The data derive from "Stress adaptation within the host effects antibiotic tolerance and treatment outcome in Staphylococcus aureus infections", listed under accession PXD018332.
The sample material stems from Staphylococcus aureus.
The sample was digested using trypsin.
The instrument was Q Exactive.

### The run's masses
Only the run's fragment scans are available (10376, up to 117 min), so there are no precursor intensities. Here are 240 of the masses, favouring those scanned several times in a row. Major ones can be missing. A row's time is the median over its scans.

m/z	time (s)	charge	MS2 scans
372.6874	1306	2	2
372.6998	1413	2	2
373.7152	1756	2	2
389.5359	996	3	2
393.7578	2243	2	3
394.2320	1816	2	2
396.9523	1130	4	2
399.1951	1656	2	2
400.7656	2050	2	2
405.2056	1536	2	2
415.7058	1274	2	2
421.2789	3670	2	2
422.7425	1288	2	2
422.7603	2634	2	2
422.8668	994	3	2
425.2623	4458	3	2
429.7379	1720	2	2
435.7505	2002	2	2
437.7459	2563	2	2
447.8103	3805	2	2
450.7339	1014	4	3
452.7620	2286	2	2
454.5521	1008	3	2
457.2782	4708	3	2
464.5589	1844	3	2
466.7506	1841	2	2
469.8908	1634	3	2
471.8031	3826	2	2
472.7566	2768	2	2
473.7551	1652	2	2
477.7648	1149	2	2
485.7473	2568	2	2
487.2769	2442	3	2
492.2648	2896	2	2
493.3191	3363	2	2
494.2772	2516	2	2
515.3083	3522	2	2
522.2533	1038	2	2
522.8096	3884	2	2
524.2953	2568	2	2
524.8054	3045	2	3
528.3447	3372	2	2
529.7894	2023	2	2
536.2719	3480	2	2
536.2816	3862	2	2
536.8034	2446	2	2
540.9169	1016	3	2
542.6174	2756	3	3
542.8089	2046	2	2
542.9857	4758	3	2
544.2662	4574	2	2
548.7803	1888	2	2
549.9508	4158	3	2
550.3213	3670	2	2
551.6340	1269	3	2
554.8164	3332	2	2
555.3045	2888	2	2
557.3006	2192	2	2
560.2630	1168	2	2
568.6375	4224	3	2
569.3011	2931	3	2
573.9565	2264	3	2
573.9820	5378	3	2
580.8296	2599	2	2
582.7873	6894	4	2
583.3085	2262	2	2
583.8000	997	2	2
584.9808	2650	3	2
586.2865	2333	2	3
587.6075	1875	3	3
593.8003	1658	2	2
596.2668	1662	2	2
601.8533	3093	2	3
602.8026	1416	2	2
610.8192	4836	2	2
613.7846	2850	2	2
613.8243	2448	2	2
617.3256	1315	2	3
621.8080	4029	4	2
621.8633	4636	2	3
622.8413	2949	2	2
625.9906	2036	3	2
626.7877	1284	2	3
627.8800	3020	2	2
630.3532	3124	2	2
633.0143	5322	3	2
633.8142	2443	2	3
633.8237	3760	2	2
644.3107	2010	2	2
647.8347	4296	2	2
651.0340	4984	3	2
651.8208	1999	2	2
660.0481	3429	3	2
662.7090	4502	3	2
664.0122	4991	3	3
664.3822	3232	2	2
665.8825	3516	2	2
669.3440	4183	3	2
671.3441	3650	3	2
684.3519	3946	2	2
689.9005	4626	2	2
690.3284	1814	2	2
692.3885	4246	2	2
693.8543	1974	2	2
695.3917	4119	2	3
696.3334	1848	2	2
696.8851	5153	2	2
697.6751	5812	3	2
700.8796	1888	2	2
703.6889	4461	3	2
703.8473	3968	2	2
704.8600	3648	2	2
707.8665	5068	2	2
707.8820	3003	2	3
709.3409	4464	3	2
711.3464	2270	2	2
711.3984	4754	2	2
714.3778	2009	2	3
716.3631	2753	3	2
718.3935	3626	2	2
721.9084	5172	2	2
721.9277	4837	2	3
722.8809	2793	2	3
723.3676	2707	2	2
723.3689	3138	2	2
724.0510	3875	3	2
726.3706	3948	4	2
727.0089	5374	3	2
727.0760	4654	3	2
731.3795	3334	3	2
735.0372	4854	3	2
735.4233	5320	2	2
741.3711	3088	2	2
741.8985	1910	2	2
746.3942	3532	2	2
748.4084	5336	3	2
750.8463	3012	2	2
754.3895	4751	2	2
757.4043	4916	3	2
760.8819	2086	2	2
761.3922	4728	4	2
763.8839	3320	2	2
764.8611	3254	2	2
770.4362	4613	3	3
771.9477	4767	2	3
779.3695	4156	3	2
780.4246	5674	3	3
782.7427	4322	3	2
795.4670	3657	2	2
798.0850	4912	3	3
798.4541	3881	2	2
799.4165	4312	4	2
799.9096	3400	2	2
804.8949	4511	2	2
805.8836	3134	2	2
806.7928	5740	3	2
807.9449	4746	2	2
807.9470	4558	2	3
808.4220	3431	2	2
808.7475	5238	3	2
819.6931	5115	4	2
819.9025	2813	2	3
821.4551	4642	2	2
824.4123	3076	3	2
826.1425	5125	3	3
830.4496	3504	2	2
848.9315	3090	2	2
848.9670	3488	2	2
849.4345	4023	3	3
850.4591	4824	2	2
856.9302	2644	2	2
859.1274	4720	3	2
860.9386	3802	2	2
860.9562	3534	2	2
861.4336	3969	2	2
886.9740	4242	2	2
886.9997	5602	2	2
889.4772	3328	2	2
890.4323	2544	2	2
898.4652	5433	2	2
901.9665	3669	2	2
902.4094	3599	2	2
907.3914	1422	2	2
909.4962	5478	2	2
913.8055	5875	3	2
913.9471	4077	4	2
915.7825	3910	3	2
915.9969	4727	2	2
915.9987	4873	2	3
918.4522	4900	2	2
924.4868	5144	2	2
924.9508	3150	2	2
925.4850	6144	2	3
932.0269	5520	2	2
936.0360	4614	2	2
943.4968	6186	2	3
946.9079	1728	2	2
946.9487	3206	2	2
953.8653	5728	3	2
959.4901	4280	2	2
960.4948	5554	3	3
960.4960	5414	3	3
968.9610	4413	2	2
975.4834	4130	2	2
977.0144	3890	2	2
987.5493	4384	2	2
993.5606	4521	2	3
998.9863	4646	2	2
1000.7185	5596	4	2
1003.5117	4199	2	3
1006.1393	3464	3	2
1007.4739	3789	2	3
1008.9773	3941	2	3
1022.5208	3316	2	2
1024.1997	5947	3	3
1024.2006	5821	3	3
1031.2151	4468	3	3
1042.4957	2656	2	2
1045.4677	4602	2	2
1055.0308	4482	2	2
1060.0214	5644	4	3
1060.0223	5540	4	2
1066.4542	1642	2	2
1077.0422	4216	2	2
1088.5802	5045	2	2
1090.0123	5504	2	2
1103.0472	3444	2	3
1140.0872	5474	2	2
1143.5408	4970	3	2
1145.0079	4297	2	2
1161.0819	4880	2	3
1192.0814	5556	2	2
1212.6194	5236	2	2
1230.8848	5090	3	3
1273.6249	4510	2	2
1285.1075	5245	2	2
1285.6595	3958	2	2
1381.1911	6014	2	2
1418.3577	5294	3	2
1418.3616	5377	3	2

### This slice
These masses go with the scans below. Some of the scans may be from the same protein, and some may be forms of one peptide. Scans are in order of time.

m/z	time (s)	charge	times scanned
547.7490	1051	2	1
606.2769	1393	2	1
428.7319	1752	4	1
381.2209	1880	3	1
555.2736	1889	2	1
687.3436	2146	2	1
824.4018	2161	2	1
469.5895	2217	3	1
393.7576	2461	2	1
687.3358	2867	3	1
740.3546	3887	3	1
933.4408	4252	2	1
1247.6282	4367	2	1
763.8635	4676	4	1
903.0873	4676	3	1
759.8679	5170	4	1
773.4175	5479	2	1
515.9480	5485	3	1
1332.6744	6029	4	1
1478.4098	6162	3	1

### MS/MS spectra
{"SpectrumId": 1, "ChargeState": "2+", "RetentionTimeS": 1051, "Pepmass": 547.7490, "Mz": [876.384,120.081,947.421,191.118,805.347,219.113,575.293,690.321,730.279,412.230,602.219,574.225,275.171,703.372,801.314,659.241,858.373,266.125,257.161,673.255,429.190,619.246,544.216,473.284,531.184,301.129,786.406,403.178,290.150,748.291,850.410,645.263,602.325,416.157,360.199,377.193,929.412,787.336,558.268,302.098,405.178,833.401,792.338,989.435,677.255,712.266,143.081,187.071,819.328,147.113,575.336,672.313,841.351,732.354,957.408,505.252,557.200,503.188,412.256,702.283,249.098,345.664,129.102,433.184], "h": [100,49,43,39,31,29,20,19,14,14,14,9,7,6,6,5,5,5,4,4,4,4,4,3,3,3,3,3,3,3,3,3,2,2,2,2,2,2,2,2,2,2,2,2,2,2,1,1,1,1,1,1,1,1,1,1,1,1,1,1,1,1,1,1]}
Peptide: FAADDYHQK
Reliability: near certain, 99%
From: Aspartate carbamoyltransferase catalytic subunit (pyrB, P65617)
Matched peaks:
ion	m/z
Imm-F	120.081
y1-H2O+	129.102
internal AA	143.081
y1+	147.113
internal AD	187.071
a2+	191.118
b2+	219.113
y2-H2O+	257.161
internal HQ	266.125
y2+	275.171
b3+	290.150
internal YH	301.129
internal ADD	302.098
y5++	345.664
y6++	403.178
b4+	405.178
y3+	412.230
internal DYH	416.157
internal YHQ	429.190
internal DDYH	531.184
internal DYHQ	544.216
y4-NH3+	558.268
y4+	575.293
y5-H2O+	672.313
y5+	690.321
y6-H2O+	787.336
y6+	805.347
y7-H2O+	858.373
y7+	876.384
y8-H2O+	929.412
y8+	947.421
Another precursor seems to contribute: NEM[Oxidation]TELANR/2 at m/z 547.25, with y3+ 360.199, y4+ 473.284, y5+ 602.325, y6+ 703.372, y7+ 850.410

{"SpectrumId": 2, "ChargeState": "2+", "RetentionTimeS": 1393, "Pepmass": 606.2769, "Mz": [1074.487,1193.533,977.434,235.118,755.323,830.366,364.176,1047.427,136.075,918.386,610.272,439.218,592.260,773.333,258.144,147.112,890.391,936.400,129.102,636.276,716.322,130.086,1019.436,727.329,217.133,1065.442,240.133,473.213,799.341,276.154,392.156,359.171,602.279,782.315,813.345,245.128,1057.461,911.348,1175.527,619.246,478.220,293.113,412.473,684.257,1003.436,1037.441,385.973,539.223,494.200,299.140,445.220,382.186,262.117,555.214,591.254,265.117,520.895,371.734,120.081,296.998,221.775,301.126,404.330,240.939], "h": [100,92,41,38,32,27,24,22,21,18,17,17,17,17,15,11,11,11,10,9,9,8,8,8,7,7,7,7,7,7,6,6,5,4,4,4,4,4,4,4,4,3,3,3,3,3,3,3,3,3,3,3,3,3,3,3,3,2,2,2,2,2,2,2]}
Peptide: HPFNNYYEK
Reliability: near certain, 99%
From: Aspartate carbamoyltransferase catalytic subunit (pyrB, P65617)
Matched peaks:
ion	m/z
Imm-F	120.081
y1-H2O+	129.102
y1-NH3+	130.086
Imm-Y	136.075
y1+	147.112
internal PF-CO	217.133
b2+	235.118
internal PF	245.128
y2-H2O+	258.144
internal FN	262.117
internal YE-CO	265.117
y2+	276.154
internal YE	293.113
internal PFN	359.171
b3-H2O+	364.176
b3+	382.186
internal NNY	392.156
y3+	439.218
internal PFNN	473.213
b4-H2O+	478.220
internal FNNY	539.223
internal NNYY	555.214
b5-H2O+	592.260
y4+	602.279
b5+	610.272
internal PFNNY	636.276
y5+	716.322
b6-H2O+	755.323
b6+	773.333
internal PFNNYY	799.341
y6-NH3+	813.345
y6+	830.366
b7-H2O+	918.386
b7+	936.400
y7+	977.434
a8+	1037.441
b8-H2O+	1047.427
y8-NH3+	1057.461
b8+	1065.442
y8+	1074.487

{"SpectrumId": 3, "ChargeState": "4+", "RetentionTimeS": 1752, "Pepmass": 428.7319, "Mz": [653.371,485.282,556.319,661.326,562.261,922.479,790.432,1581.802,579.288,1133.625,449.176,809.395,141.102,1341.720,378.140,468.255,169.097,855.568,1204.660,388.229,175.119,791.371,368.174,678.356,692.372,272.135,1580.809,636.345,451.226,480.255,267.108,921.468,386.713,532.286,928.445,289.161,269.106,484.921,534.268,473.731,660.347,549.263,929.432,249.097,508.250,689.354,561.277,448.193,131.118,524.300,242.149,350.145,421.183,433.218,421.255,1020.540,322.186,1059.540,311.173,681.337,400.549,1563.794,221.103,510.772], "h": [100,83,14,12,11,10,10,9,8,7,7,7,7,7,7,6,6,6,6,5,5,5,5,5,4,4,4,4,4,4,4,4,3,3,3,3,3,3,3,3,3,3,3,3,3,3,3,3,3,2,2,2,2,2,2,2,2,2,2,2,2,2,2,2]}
Peptide: LQEHAIVMHPAPVNR
Reliability: near certain, 99%
From: Aspartate carbamoyltransferase catalytic subunit (pyrB, P65617)
Matched peaks:
ion	m/z
internal PA-CO	141.102
internal PA	169.097
y1+	175.119
b2+	242.149
internal EH-H2O	249.097
internal EH	267.108
internal MH	269.106
y2-NH3+	272.135
y2+	289.161
internal PVN	311.173
internal HAI	322.186
internal VMH	368.174
y3+	388.229
internal HAIV	421.255
internal EHAI	451.226
y4-NH3+	468.255
a4+	480.255
y4+	485.282
b4+	508.250
y9++	510.772
y5+	556.319
b5-H2O+	561.277
b5-NH3+	562.261
b5+	579.288
y6-NH3+	636.345
y6+	653.371
b6+	692.372
y7+	790.432
y8+	921.468
b8+	922.479
y9+	1020.540
b9+	1059.540
y10+	1133.625
y11+	1204.660
y12+	1341.720
y14-H2O+	1580.809
y14-NH3+	1581.802

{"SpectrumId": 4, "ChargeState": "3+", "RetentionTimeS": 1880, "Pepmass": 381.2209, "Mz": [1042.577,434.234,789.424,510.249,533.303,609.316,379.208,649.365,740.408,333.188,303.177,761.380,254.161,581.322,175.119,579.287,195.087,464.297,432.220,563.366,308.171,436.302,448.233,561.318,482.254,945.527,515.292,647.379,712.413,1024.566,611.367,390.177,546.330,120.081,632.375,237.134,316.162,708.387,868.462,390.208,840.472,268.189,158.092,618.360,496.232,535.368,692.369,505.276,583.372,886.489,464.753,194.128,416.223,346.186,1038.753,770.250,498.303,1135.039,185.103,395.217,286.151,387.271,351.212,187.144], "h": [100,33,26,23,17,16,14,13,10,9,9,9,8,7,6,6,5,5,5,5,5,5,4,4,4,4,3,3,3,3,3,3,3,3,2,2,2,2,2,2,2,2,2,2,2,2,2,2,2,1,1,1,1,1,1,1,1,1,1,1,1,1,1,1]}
Peptide: VPRPIFEQR
Reliability: near certain, 99%
From: Trigger factor (tig, P66934)
Matched peaks:
ion	m/z
Imm-F	120.081
y1-NH3+	158.092
y1+	175.119
internal PR	254.161
y2-NH3+	286.151
y2+	303.177
internal PRP	351.212
y6++	395.217
y3+	432.220
internal PRPI	464.297
y7-NH3++	464.753
a5+	535.368
b5+	563.366
y4+	579.287
internal PRPIF	611.367
y5+	692.369
internal PRPIFE	740.408
y6+	789.424
y7+	945.527
y8-H2O+	1024.566
y8+	1042.577

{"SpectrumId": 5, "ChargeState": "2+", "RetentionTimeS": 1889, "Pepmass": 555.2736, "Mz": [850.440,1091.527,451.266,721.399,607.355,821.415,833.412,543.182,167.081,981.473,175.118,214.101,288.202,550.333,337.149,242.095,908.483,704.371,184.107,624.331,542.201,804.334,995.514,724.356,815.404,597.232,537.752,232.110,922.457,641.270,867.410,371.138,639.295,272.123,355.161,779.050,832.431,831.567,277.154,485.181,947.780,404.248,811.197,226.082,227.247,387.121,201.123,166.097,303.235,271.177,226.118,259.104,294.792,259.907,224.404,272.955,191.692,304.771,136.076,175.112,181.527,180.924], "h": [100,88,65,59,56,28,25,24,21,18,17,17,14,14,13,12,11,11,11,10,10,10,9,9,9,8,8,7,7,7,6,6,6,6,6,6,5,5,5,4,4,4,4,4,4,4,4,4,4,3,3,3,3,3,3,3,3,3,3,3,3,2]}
Peptide: QMENGVYLR
Reliability: near certain, 99%
From: Aspartate carbamoyltransferase catalytic subunit (pyrB, P65617)
Matched peaks:
ion	m/z
Imm-Y	136.076
y1+	175.118
a2+	232.110
b2-H2O+	242.095
y2-NH3+	271.177
internal YL	277.154
y2+	288.202
b3-H2O+	371.138
y3+	451.266
b4-H2O+	485.181
b5-H2O+	542.201
b5-NH3+	543.182
y4+	550.333
y5+	607.355
b6-H2O+	641.270
y6-NH3+	704.371
y6+	721.399
b7-H2O+	804.334
y7-H2O+	832.431
y7-NH3+	833.412
y7+	850.440
y8+	981.473
Another precursor seems to contribute: LSGNIGYVASK/2 at m/z 554.80, with b2+ 201.123, y4+ 404.248, y6+ 624.331, y9+ 908.483, y10+ 995.514

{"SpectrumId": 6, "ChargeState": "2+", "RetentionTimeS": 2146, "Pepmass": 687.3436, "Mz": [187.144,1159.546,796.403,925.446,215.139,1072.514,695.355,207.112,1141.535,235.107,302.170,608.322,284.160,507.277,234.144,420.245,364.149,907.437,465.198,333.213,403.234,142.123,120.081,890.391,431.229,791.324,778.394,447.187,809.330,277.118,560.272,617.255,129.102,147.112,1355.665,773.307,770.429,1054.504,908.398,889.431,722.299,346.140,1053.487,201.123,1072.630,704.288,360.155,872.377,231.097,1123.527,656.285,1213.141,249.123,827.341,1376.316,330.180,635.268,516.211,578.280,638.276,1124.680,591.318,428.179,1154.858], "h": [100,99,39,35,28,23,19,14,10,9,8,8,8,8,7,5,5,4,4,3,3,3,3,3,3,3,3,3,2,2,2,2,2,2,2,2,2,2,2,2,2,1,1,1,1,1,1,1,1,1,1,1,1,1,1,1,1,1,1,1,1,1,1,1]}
Peptide: TISFETSTSSVSK
Reliability: near certain, 99%
From: Aspartate carbamoyltransferase catalytic subunit (pyrB, P65617)
Matched peaks:
ion	m/z
Imm-F	120.081
y1-H2O+	129.102
y1+	147.112
a2+	187.144
internal IS	201.123
internal SF-CO	207.112
b2+	215.139
internal ET	231.097
y2+	234.144
internal SF	235.107
internal FE-CO	249.123
internal FE	277.118
b3-H2O+	284.160
b3+	302.170
y3+	333.213
internal SFE-H2O	346.140
internal SFE	364.149
y4+	420.245
b4-H2O+	431.229
internal SFET	465.198
y5+	507.277
b5-H2O+	560.272
b5+	578.280
y6+	608.322
y7+	695.355
y8-H2O+	778.394
y8+	796.403
y9-H2O+	907.437
y9+	925.446
y10-H2O+	1054.504
y10+	1072.514
y11-H2O+	1141.535
y11+	1159.546

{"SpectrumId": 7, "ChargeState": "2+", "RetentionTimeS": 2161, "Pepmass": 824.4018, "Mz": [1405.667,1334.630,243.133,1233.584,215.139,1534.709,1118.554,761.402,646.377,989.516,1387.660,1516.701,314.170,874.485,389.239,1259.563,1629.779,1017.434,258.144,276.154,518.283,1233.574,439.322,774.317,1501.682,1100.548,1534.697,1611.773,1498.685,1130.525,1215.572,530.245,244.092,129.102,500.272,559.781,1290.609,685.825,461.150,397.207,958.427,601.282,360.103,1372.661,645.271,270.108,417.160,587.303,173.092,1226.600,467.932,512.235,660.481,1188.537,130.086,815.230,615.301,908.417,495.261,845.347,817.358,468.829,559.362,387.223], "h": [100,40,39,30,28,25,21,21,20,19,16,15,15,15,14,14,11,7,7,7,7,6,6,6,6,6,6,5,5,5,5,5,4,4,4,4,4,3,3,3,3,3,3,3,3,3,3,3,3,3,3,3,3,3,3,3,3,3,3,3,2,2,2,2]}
Peptide: IEATDEDIDKELEK
Reliability: near certain, 99%
From: Trigger factor (tig, P66934)
Matched peaks:
ion	m/z
y1-H2O+	129.102
y1-NH3+	130.086
internal AT	173.092
a2+	215.139
b2+	243.133
y2-H2O+	258.144
y2+	276.154
b3+	314.170
internal DED	360.103
y3+	389.239
b4-H2O+	397.207
internal EATD	417.160
internal TDED	461.150
y8++	495.261
y4-H2O+	500.272
b5-H2O+	512.235
y4+	518.283
b5+	530.245
y9++	559.781
y5+	646.377
y6+	761.402
b7+	774.317
y7+	874.485
y8+	989.516
y9-H2O+	1100.548
y9+	1118.554
b10+	1130.525
y10-H2O+	1215.572
y10+	1233.584
b11+	1259.563
y11+	1334.630
y12-H2O+	1387.660
y12+	1405.667
b13+	1501.682
y13-H2O+	1516.701
y13+	1534.709

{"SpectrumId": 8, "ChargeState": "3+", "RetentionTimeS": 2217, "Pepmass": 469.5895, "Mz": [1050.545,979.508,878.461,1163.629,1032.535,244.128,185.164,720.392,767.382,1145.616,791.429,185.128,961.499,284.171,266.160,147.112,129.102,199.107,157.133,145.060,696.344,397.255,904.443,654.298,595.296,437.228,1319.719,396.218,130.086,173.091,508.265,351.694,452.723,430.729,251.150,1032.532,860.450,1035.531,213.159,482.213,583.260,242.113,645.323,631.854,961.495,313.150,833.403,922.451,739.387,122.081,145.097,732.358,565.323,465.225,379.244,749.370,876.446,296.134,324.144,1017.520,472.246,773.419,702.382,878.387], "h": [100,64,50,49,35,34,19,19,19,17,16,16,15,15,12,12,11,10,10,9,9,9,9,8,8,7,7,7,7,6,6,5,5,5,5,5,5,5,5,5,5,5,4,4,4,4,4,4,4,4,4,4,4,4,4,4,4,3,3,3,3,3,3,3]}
Peptide: SGVIATSAHWLHK
Reliability: toss-up, 50%
Alternative assignments: SGVIATSAHWIHK (toss-up, 50%)
These differ only by I and L, which have the same mass.
From: Teichoic acid biosynthesis protein (QU38_14535, A0AA40JJX8)
Matched peaks for the leading candidate:
ion	m/z
y1-H2O+	129.102
y1-NH3+	130.086
b2+	145.060
internal AT-CO	145.097
y1+	147.112
internal IA-CO	157.133
internal AT	173.091
internal IA	185.128
internal VI-CO	185.164
internal VI	213.159
b3+	244.128
internal LH	251.150
y2-H2O+	266.160
y2+	284.171
internal SAH	296.134
internal HW	324.144
y3-H2O+	379.244
y6++	396.218
y3+	397.255
y7-H2O++	430.729
internal HWL	437.228
internal SAHW	482.213
internal AHWL	508.265
y4-H2O+	565.323
y11++	631.854
y5+	720.392
y6+	791.429
y7-H2O+	860.450
y7+	878.461
y8-H2O+	961.499
y8+	979.508
y9-H2O+	1032.535
y9+	1050.545
y10-H2O+	1145.616
y10+	1163.629
y12+	1319.719

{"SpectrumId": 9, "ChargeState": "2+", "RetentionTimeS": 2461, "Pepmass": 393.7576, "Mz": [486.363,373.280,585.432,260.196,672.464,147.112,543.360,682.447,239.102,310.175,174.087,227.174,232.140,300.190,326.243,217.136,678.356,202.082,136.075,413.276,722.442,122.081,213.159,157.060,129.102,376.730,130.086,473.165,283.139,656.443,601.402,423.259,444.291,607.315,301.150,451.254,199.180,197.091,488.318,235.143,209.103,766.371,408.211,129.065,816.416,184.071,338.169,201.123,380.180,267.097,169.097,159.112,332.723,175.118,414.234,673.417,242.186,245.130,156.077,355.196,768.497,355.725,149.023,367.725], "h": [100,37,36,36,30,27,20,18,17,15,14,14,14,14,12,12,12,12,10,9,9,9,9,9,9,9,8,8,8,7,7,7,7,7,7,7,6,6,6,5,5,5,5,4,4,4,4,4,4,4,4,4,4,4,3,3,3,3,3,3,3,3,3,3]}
Peptide: IVSNLLK
Reliability: likely, 75%
From: Phage terminase large subunit (NCTC10702_03162, A0A380EMP7), if the peptide is right
Matched peaks:
ion	m/z
y1-H2O+	129.102
y1-NH3+	130.086
y1+	147.112
b2+	213.159
y2-H2O+	242.186
y2+	260.196
b3+	300.190
y3+	373.280
b4+	414.234
y6+	673.417

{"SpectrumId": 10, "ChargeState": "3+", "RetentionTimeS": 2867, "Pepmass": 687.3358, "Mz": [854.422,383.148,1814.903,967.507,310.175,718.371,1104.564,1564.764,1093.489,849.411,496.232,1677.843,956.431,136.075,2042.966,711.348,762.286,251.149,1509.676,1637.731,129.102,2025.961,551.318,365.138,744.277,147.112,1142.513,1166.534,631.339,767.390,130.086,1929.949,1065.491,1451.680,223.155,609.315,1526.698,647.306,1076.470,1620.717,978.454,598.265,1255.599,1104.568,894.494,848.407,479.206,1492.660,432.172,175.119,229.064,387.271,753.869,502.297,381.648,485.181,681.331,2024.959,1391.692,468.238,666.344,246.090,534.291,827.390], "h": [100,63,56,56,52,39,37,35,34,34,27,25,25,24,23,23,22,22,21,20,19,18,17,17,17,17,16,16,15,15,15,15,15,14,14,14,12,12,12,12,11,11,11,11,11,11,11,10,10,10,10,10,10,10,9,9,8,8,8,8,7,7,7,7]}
Peptide: MNHLLSMEHLSTDQIYK
Reliability: near certain, 99%
From: Aspartate carbamoyltransferase catalytic subunit (pyrB, P65617)
Matched peaks:
ion	m/z
y1-H2O+	129.102
y1-NH3+	130.086
Imm-Y	136.075
y1+	147.112
internal HL-CO	223.155
b2-NH3+	229.064
b2+	246.090
internal HL	251.149
y2+	310.175
b3-H2O+	365.138
b3+	383.148
internal STDQ	432.172
a4+	468.238
b4-NH3+	479.206
internal SMEH	485.181
b4+	496.232
y4-NH3+	534.291
y4+	551.318
b5+	609.315
b11++	647.306
y5+	666.344
parent-H2O+++	681.331
y6+	767.390
b7+	827.390
y7+	854.422
b8+	956.431
y8+	967.507
a9+	1065.491
b9-NH3+	1076.470
b9+	1093.489
y9+	1104.568
y12+	1451.680
b13-NH3+	1492.660
b13+	1509.676
y13+	1564.764
b14-NH3+	1620.717
b14+	1637.731
y14+	1677.843
y15+	1814.903
Another precursor seems to contribute: M[Oxidation]HDFNTMSTEMSEDVIR/3 at m/z 686.96, with y1+ 175.119, y3+ 387.271, y4+ 502.297, y5+ 631.339, y6+ 718.371, b6+ 762.286, y7+ 849.411, y8+ 978.454, y10+ 1166.534

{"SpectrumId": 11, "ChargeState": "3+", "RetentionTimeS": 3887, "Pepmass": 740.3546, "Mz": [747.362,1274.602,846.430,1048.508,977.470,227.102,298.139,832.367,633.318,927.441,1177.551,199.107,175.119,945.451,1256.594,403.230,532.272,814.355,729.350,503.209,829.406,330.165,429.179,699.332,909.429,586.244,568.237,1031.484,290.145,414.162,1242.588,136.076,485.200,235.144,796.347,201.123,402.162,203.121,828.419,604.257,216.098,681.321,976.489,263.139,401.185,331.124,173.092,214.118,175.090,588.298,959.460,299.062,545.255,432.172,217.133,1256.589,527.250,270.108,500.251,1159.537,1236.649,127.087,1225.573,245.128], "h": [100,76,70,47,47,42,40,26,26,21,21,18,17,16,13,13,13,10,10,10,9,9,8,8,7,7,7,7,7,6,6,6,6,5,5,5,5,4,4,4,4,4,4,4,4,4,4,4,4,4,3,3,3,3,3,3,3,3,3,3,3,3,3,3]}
Peptide: ATDNTTIDIPEAMVNTELDR
Reliability: near certain, 99%
From: Trigger factor (tig, P66934)
Matched peaks:
ion	m/z
b2+	173.092
y1+	175.119
internal PE-CO	199.107
internal VN	214.118
internal NT	216.098
internal PE	227.102
b3-H2O+	270.108
y2+	290.145
internal PEA	298.139
internal TID	330.165
internal TDN	331.124
b4+	402.162
y3+	403.230
internal PEAM	429.179
internal TDNT	432.172
b5-H2O+	485.200
b5+	503.209
y4+	532.272
b6-H2O+	586.244
b6+	604.257
y5+	633.318
b7-H2O+	699.332
y6-H2O+	729.350
y6+	747.362
b8-H2O+	814.355
y7-H2O+	828.419
y7-NH3+	829.406
b8+	832.367
y7+	846.430
b9-H2O+	927.441
b9+	945.451
y8-H2O+	959.460
y8+	977.470
y9-NH3+	1031.484
y9+	1048.508
y10-H2O+	1159.537
y10+	1177.551
b12+	1242.588
y11-H2O+	1256.594
y11+	1274.602

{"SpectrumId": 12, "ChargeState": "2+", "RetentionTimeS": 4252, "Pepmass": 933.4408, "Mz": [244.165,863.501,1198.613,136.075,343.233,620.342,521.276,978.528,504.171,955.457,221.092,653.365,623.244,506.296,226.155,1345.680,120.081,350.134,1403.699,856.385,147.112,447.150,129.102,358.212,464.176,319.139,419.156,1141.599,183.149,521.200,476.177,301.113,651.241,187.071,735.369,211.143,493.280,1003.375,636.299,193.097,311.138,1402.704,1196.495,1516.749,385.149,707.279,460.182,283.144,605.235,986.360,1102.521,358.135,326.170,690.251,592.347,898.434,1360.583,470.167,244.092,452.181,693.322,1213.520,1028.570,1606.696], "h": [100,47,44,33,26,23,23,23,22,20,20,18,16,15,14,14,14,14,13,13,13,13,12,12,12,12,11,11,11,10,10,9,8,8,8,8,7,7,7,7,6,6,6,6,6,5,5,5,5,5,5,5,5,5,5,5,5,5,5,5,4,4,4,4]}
Peptide: YGENGFGYDPIFYVPK
Reliability: near certain, 99%
From: dITP/XTP pyrophosphatase (SAV1152, P64309)
Matched peaks:
ion	m/z
Imm-F	120.081
y1-H2O+	129.102
Imm-Y	136.075
y1+	147.112
internal PI-CO	183.149
internal GE	187.071
a2+	193.097
internal PI	211.143
b2+	221.092
y2-H2O+	226.155
internal EN	244.092
y2+	244.165
internal FY-CO	283.144
internal GEN	301.113
internal FY	311.138
internal NGF	319.139
internal DPI	326.170
y3+	343.233
b3+	350.134
internal GENG	358.135
internal PIF	358.212
b4-NH3+	447.150
b4+	464.176
b5-NH3+	504.171
y4+	506.296
b5+	521.200
internal PIFY	521.276
internal PIFYV	620.342
b6-NH3+	651.241
y5+	653.365
b7-H2O+	707.279
y7+	863.501
y8+	978.528
b9-NH3+	986.360
b9+	1003.375
y9+	1141.599
b11-NH3+	1196.495
y10+	1198.613
b11+	1213.520
y11+	1345.680
b12+	1360.583
y12+	1402.704
y13+	1516.749

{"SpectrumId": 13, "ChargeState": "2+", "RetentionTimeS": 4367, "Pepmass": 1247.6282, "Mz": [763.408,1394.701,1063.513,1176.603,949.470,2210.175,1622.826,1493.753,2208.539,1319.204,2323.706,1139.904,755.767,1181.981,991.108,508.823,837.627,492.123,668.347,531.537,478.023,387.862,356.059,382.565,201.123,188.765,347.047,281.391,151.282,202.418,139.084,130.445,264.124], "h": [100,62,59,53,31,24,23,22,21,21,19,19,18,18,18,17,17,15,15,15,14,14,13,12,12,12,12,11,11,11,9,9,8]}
Peptide: TVIADDSGLEVFALNGEPGIYSAR
Reliability: very likely, 90%
From: dITP/XTP pyrophosphatase (SAV1152, P64309)
Matched peaks:
ion	m/z
b2+	201.123
y7+	763.408
y9+	949.470
y10+	1063.513
y11+	1176.603
y13+	1394.701
y15+	1622.826

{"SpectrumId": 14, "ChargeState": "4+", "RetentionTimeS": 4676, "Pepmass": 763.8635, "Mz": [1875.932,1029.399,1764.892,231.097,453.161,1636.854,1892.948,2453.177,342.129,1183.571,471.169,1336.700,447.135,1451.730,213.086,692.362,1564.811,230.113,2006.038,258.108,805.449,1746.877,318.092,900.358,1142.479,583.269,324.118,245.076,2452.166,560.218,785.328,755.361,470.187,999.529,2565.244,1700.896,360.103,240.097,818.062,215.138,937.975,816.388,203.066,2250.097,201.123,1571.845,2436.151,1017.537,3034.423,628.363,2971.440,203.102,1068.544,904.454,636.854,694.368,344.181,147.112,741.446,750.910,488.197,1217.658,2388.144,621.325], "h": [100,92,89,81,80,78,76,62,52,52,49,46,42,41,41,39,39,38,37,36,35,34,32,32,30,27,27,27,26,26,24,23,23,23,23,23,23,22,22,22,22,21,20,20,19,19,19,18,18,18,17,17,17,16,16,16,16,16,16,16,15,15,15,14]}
Peptide: QETELSDDELQEAIDHSLGHLAEM[Oxidation]VVK
Reliability: near certain, 99%
From: Trigger factor (tig, P66934)
Matched peaks:
ion	m/z
y1+	147.112
internal LS	201.123
internal SD	203.066
internal ET-CO	203.102
internal ET-H2O	213.086
a2+	230.113
internal ET	231.097
b2-H2O+	240.097
internal DE	245.076
b2+	258.108
internal SDD	318.092
b3-NH3+	342.129
internal TEL	344.181
internal DDE	360.103
internal SDDE	447.135
b4-H2O+	470.187
b4-NH3+	471.169
b4+	488.197
b5-H2O+	583.269
y5+	621.325
y6-CH4SO+	628.363
y6+	692.362
y7-CH4SO+	741.446
b7-H2O+	785.328
y7+	805.449
y22+++	818.062
b8-H2O+	900.358
y17-H2O++	937.975
y9+	999.529
b9-H2O+	1029.399
b10-H2O+	1142.479
y12+	1336.700
y13+	1451.730
y14+	1564.811
y15-CH4SO+	1571.845
y16-CH4SO+	1700.896
y16-H2O+	1746.877
y16+	1764.892
y17-NH3+	1875.932
y17+	1892.948
y18+	2006.038
y20+	2250.097
y22+	2452.166
y22+ isotope	2453.177
y23+	2565.244

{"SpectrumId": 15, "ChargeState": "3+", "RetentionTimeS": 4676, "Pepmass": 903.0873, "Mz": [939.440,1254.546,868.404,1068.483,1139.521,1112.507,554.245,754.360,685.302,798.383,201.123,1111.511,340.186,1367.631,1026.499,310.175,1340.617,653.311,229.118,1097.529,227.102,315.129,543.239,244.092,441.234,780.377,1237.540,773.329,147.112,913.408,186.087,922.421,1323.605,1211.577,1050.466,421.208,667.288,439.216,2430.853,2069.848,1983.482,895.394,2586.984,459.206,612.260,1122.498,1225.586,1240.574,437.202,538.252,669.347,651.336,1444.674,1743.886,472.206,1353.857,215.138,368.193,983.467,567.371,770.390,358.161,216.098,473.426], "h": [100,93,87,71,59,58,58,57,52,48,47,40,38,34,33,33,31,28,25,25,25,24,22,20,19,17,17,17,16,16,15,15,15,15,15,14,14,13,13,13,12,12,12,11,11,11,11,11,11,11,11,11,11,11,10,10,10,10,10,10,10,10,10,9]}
Peptide: EVPELTDEIANELDAEANTVDEYK
Reliability: near certain, 98%
From: Trigger factor (tig, P66934)
Matched peaks:
ion	m/z
y1+	147.112
internal AN	186.087
a2+	201.123
internal LT	215.138
internal NT	216.098
internal PE	227.102
b2+	229.118
internal NE	244.092
y2+	310.175
internal ANE	315.129
internal PEL	340.186
internal DEI	358.161
y3-H2O+	421.208
b4-H2O+	437.202
y3+	439.216
internal PELT	441.234
internal ELTD	459.206
internal NELD	472.206
y4+	554.245
b6-H2O+	651.336
y5+	653.311
b6+	669.347
internal PELTDE	685.302
y6+	754.360
y7+	868.404
b8+	913.408
y8-NH3+	922.421
y8+	939.440
b9+	1026.499
y9-H2O+	1050.466
y9+	1068.483
b10+	1097.529
y10-NH3+	1122.498
y10+	1139.521
b11+	1211.577
y11+	1254.546
b12+	1340.617
y12+	1367.631

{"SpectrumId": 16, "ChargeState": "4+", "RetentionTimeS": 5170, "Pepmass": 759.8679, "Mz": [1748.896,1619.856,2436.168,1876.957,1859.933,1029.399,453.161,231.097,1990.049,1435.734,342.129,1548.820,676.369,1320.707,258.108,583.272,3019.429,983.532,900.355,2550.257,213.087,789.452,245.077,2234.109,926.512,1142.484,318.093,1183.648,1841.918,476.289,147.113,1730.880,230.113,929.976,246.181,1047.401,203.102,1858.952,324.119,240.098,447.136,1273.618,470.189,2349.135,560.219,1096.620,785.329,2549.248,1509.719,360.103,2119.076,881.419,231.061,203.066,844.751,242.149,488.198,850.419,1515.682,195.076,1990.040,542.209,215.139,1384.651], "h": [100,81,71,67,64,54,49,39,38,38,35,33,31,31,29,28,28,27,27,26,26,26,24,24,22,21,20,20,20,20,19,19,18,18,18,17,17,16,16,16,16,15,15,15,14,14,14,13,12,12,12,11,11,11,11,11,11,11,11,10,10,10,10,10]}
Compared with scan 14, the neutral mass is about 15.98 Da lighter. Recurring here: that scan's b2+, b4+ and y1+. Shifted by that mass: that scan's y6+ to 676.369, y7+ to 789.452, y9+ to 983.532, y12+ to 1320.707, y13+ to 1435.734.
Peptide: QETELSDDELQEAIDHSLGHLAEMVVK
Reliability: near certain, 99%
From: Trigger factor (tig, P66934)
Matched peaks:
ion	m/z
y1+	147.113
internal SD	203.066
internal ET-CO	203.102
internal ET-H2O	213.087
a2+	230.113
internal DD	231.061
internal ET	231.097
b2-H2O+	240.098
internal LQ	242.149
internal DE	245.077
y2+	246.181
b2+	258.108
internal SDD	318.093
b3-NH3+	342.129
internal DDE	360.103
internal SDDE	447.136
b4-H2O+	470.189
y4+	476.289
b4+	488.198
b5-H2O+	583.272
y6+	676.369
b7-H2O+	785.329
y7+	789.452
y23+++	850.419
b8-H2O+	900.355
y8+	926.512
y17-H2O++	929.976
y9+	983.532
b9-H2O+	1029.399
b9+	1047.401
y10+	1096.620
b10-H2O+	1142.484
y11+	1183.648
y12+	1320.707
y13+	1435.734
y14+	1548.820
y15+	1619.856
y16-H2O+	1730.880
y16+	1748.896
y17-H2O+	1858.952
y17-NH3+	1859.933
y17+	1876.957
y18+	1990.040
y19+	2119.076
y20+	2234.109
y21+	2349.135
y22+	2436.168
y23+	2549.248
y23+ isotope	2550.257

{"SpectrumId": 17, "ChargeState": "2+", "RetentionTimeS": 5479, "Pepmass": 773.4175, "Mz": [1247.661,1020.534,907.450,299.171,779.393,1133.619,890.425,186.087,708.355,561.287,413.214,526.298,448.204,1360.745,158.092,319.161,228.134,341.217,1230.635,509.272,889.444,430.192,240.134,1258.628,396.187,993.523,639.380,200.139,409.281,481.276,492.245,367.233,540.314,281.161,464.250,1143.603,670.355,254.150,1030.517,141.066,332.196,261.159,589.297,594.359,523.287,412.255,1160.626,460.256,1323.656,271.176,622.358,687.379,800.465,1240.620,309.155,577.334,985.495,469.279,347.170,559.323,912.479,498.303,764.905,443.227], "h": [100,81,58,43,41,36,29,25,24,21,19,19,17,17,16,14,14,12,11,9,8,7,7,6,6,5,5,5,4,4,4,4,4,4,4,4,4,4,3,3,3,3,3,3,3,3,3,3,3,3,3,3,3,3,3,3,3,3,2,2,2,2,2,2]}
Peptide: NAINLLQAFLEGDK
Reliability: near certain, 99%
From: a variant or close relative of dITP/XTP pyrophosphatase (SAV1152, P64309)
Matched peaks:
ion	m/z
a2+	158.092
b2+	186.087
internal IN-CO	200.139
internal IN	228.134
internal FL	261.159
a3+	271.176
b3-H2O+	281.161
b3+	299.171
y3+	319.161
internal AFL	332.196
internal INL	341.217
internal QAF	347.170
b4-NH3+	396.187
internal AINL	412.255
b4+	413.214
y4-H2O+	430.192
y4+	448.204
internal LQAF	460.256
internal NLLQ	469.279
a5+	498.303
b5-NH3+	509.272
b5+	526.298
y5+	561.287
b6-NH3+	622.358
b6+	639.380
y6+	708.355
parent-NH3++	764.905
y7+	779.393
y8-H2O+	889.444
y8-NH3+	890.425
y8+	907.450
y9+	1020.534
y10+	1133.619
y11-NH3+	1230.635
y11+	1247.661
y12+	1360.745

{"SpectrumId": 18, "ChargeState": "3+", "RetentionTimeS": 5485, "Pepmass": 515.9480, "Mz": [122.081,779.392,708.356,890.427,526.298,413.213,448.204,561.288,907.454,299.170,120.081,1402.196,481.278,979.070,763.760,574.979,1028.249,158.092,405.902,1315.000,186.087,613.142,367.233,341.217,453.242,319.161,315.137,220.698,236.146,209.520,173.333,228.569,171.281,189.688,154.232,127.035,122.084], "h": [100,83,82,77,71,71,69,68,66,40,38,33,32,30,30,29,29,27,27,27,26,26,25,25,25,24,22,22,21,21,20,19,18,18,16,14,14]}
The same neutral mass as scan 17, at another charge and at about the same time. Recurring here: that scan's b4+, b5+, y3+, y4+, y5+, y6+, y7+ and y8+.
Peptide: NAINLLQAFLEGDK
Reliability: near certain, 99%
From: a variant or close relative of dITP/XTP pyrophosphatase (SAV1152, P64309)
Matched peaks:
ion	m/z
Imm-F	120.081
a2+	158.092
b2+	186.087
b3+	299.170
y3+	319.161
internal INL	341.217
b4+	413.213
y4+	448.204
b5+	526.298
y5+	561.288
y6+	708.356
y7+	779.392
y8-NH3+	890.427
y8+	907.454

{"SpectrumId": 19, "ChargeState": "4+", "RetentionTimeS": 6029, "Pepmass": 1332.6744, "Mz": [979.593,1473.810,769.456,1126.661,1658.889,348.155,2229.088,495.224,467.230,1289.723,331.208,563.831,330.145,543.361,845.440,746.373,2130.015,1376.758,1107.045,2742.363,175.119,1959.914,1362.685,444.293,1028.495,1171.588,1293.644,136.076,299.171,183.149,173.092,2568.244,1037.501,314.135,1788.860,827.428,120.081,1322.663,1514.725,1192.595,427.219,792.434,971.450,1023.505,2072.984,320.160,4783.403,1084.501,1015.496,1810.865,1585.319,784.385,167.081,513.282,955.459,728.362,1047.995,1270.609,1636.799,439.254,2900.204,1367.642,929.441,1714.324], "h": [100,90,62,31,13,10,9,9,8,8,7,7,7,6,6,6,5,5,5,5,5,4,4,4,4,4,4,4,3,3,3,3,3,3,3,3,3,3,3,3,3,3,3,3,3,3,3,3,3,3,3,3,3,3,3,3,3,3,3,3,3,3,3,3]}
Peptide: none found

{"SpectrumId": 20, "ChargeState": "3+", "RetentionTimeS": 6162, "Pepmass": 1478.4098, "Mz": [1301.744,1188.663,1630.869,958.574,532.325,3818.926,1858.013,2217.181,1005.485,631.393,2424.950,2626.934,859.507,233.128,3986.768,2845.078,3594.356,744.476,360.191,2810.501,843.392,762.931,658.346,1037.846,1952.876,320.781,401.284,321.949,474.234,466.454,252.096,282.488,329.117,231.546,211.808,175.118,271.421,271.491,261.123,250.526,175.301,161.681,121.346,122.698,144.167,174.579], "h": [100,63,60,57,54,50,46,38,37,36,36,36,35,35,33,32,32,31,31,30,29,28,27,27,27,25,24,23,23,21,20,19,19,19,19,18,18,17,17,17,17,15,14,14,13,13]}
Peptide: ALGANVMFNSPNAWIDDSLEAPYVNIDDVIETVDIVMLLR
Reliability: very likely, 90%
From: Aspartate carbamoyltransferase catalytic subunit (pyrB, P65617)
Matched peaks:
ion	m/z
y1+	175.118
internal PY-CO	233.128
internal PY	261.123
internal PYV	360.191
y3+	401.284
internal PYVN	474.234
y4+	532.325
y5+	631.393
y6+	744.476
y7+	859.507
y8+	958.574
b10+	1005.485
y10+	1188.663
y11+	1301.744
y14+	1630.869
y16+	1858.013
y19+	2217.181

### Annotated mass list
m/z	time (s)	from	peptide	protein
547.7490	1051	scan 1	FAADDYHQK	pyrB
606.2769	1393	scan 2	HPFNNYYEK	pyrB
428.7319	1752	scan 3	LQEHAIVMHPAPVNR	pyrB
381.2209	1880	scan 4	VPRPIFEQR	tig
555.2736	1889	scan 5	QMENGVYLR	pyrB
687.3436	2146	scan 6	TISFETSTSSVSK	pyrB
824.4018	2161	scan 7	IEATDEDIDKELEK	tig
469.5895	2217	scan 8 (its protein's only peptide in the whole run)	SGVIATSAHWLHK (I or L uncertain)	Teichoic acid biosynthesis protein (A0AA40JJX8) (rests on one peptide)
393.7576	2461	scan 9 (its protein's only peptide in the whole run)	IVSNLLK (uncertain)	Phage terminase large subunit (A0A380EMP7), if the peptide is right (rests on one peptide)
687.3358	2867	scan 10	MNHLLSMEHLSTDQIYK	pyrB
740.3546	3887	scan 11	ATDNTTIDIPEAMVNTELDR	tig
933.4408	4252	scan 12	YGENGFGYDPIFYVPK	SAV1152
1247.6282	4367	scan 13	TVIADDSGLEVFALNGEPGIYSAR	SAV1152
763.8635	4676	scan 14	QETELSDDELQEAIDHSLGHLAEM[Oxidation]VVK	tig
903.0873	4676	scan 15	EVPELTDEIANELDAEANTVDEYK	tig
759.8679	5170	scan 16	QETELSDDELQEAIDHSLGHLAEMVVK	tig
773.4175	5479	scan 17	NAINLLQAFLEGDK	a variant or close relative of SAV1152
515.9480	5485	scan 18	NAINLLQAFLEGDK	a variant or close relative of SAV1152
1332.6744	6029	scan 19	no label	-
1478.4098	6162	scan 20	ALGANVMFNSPNAWIDDSLEAPYVNIDDVIETVDIVMLLR	pyrB

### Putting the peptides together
- Scans 1, 2, 3, 5, 6, 10 and 20: 7 peptides of Aspartate carbamoyltransferase catalytic subunit (pyrB, P65617). These scans cover residues 1-17, 66-78, 101-109, 171-210, 224-232, 243-257 and 276-284 of its 293 residues.
- Scans 4, 7, 11, 14, 15 and 16: 5 peptides of Trigger factor (tig, P66934). These scans cover residues 49-57, 129-155, 246-269, 296-315 and 372-385 of its 433 residues.
- Scans 12, 13, 17 and 18: 3 peptides of dITP/XTP pyrophosphatase (SAV1152, P64309) or of its close relatives.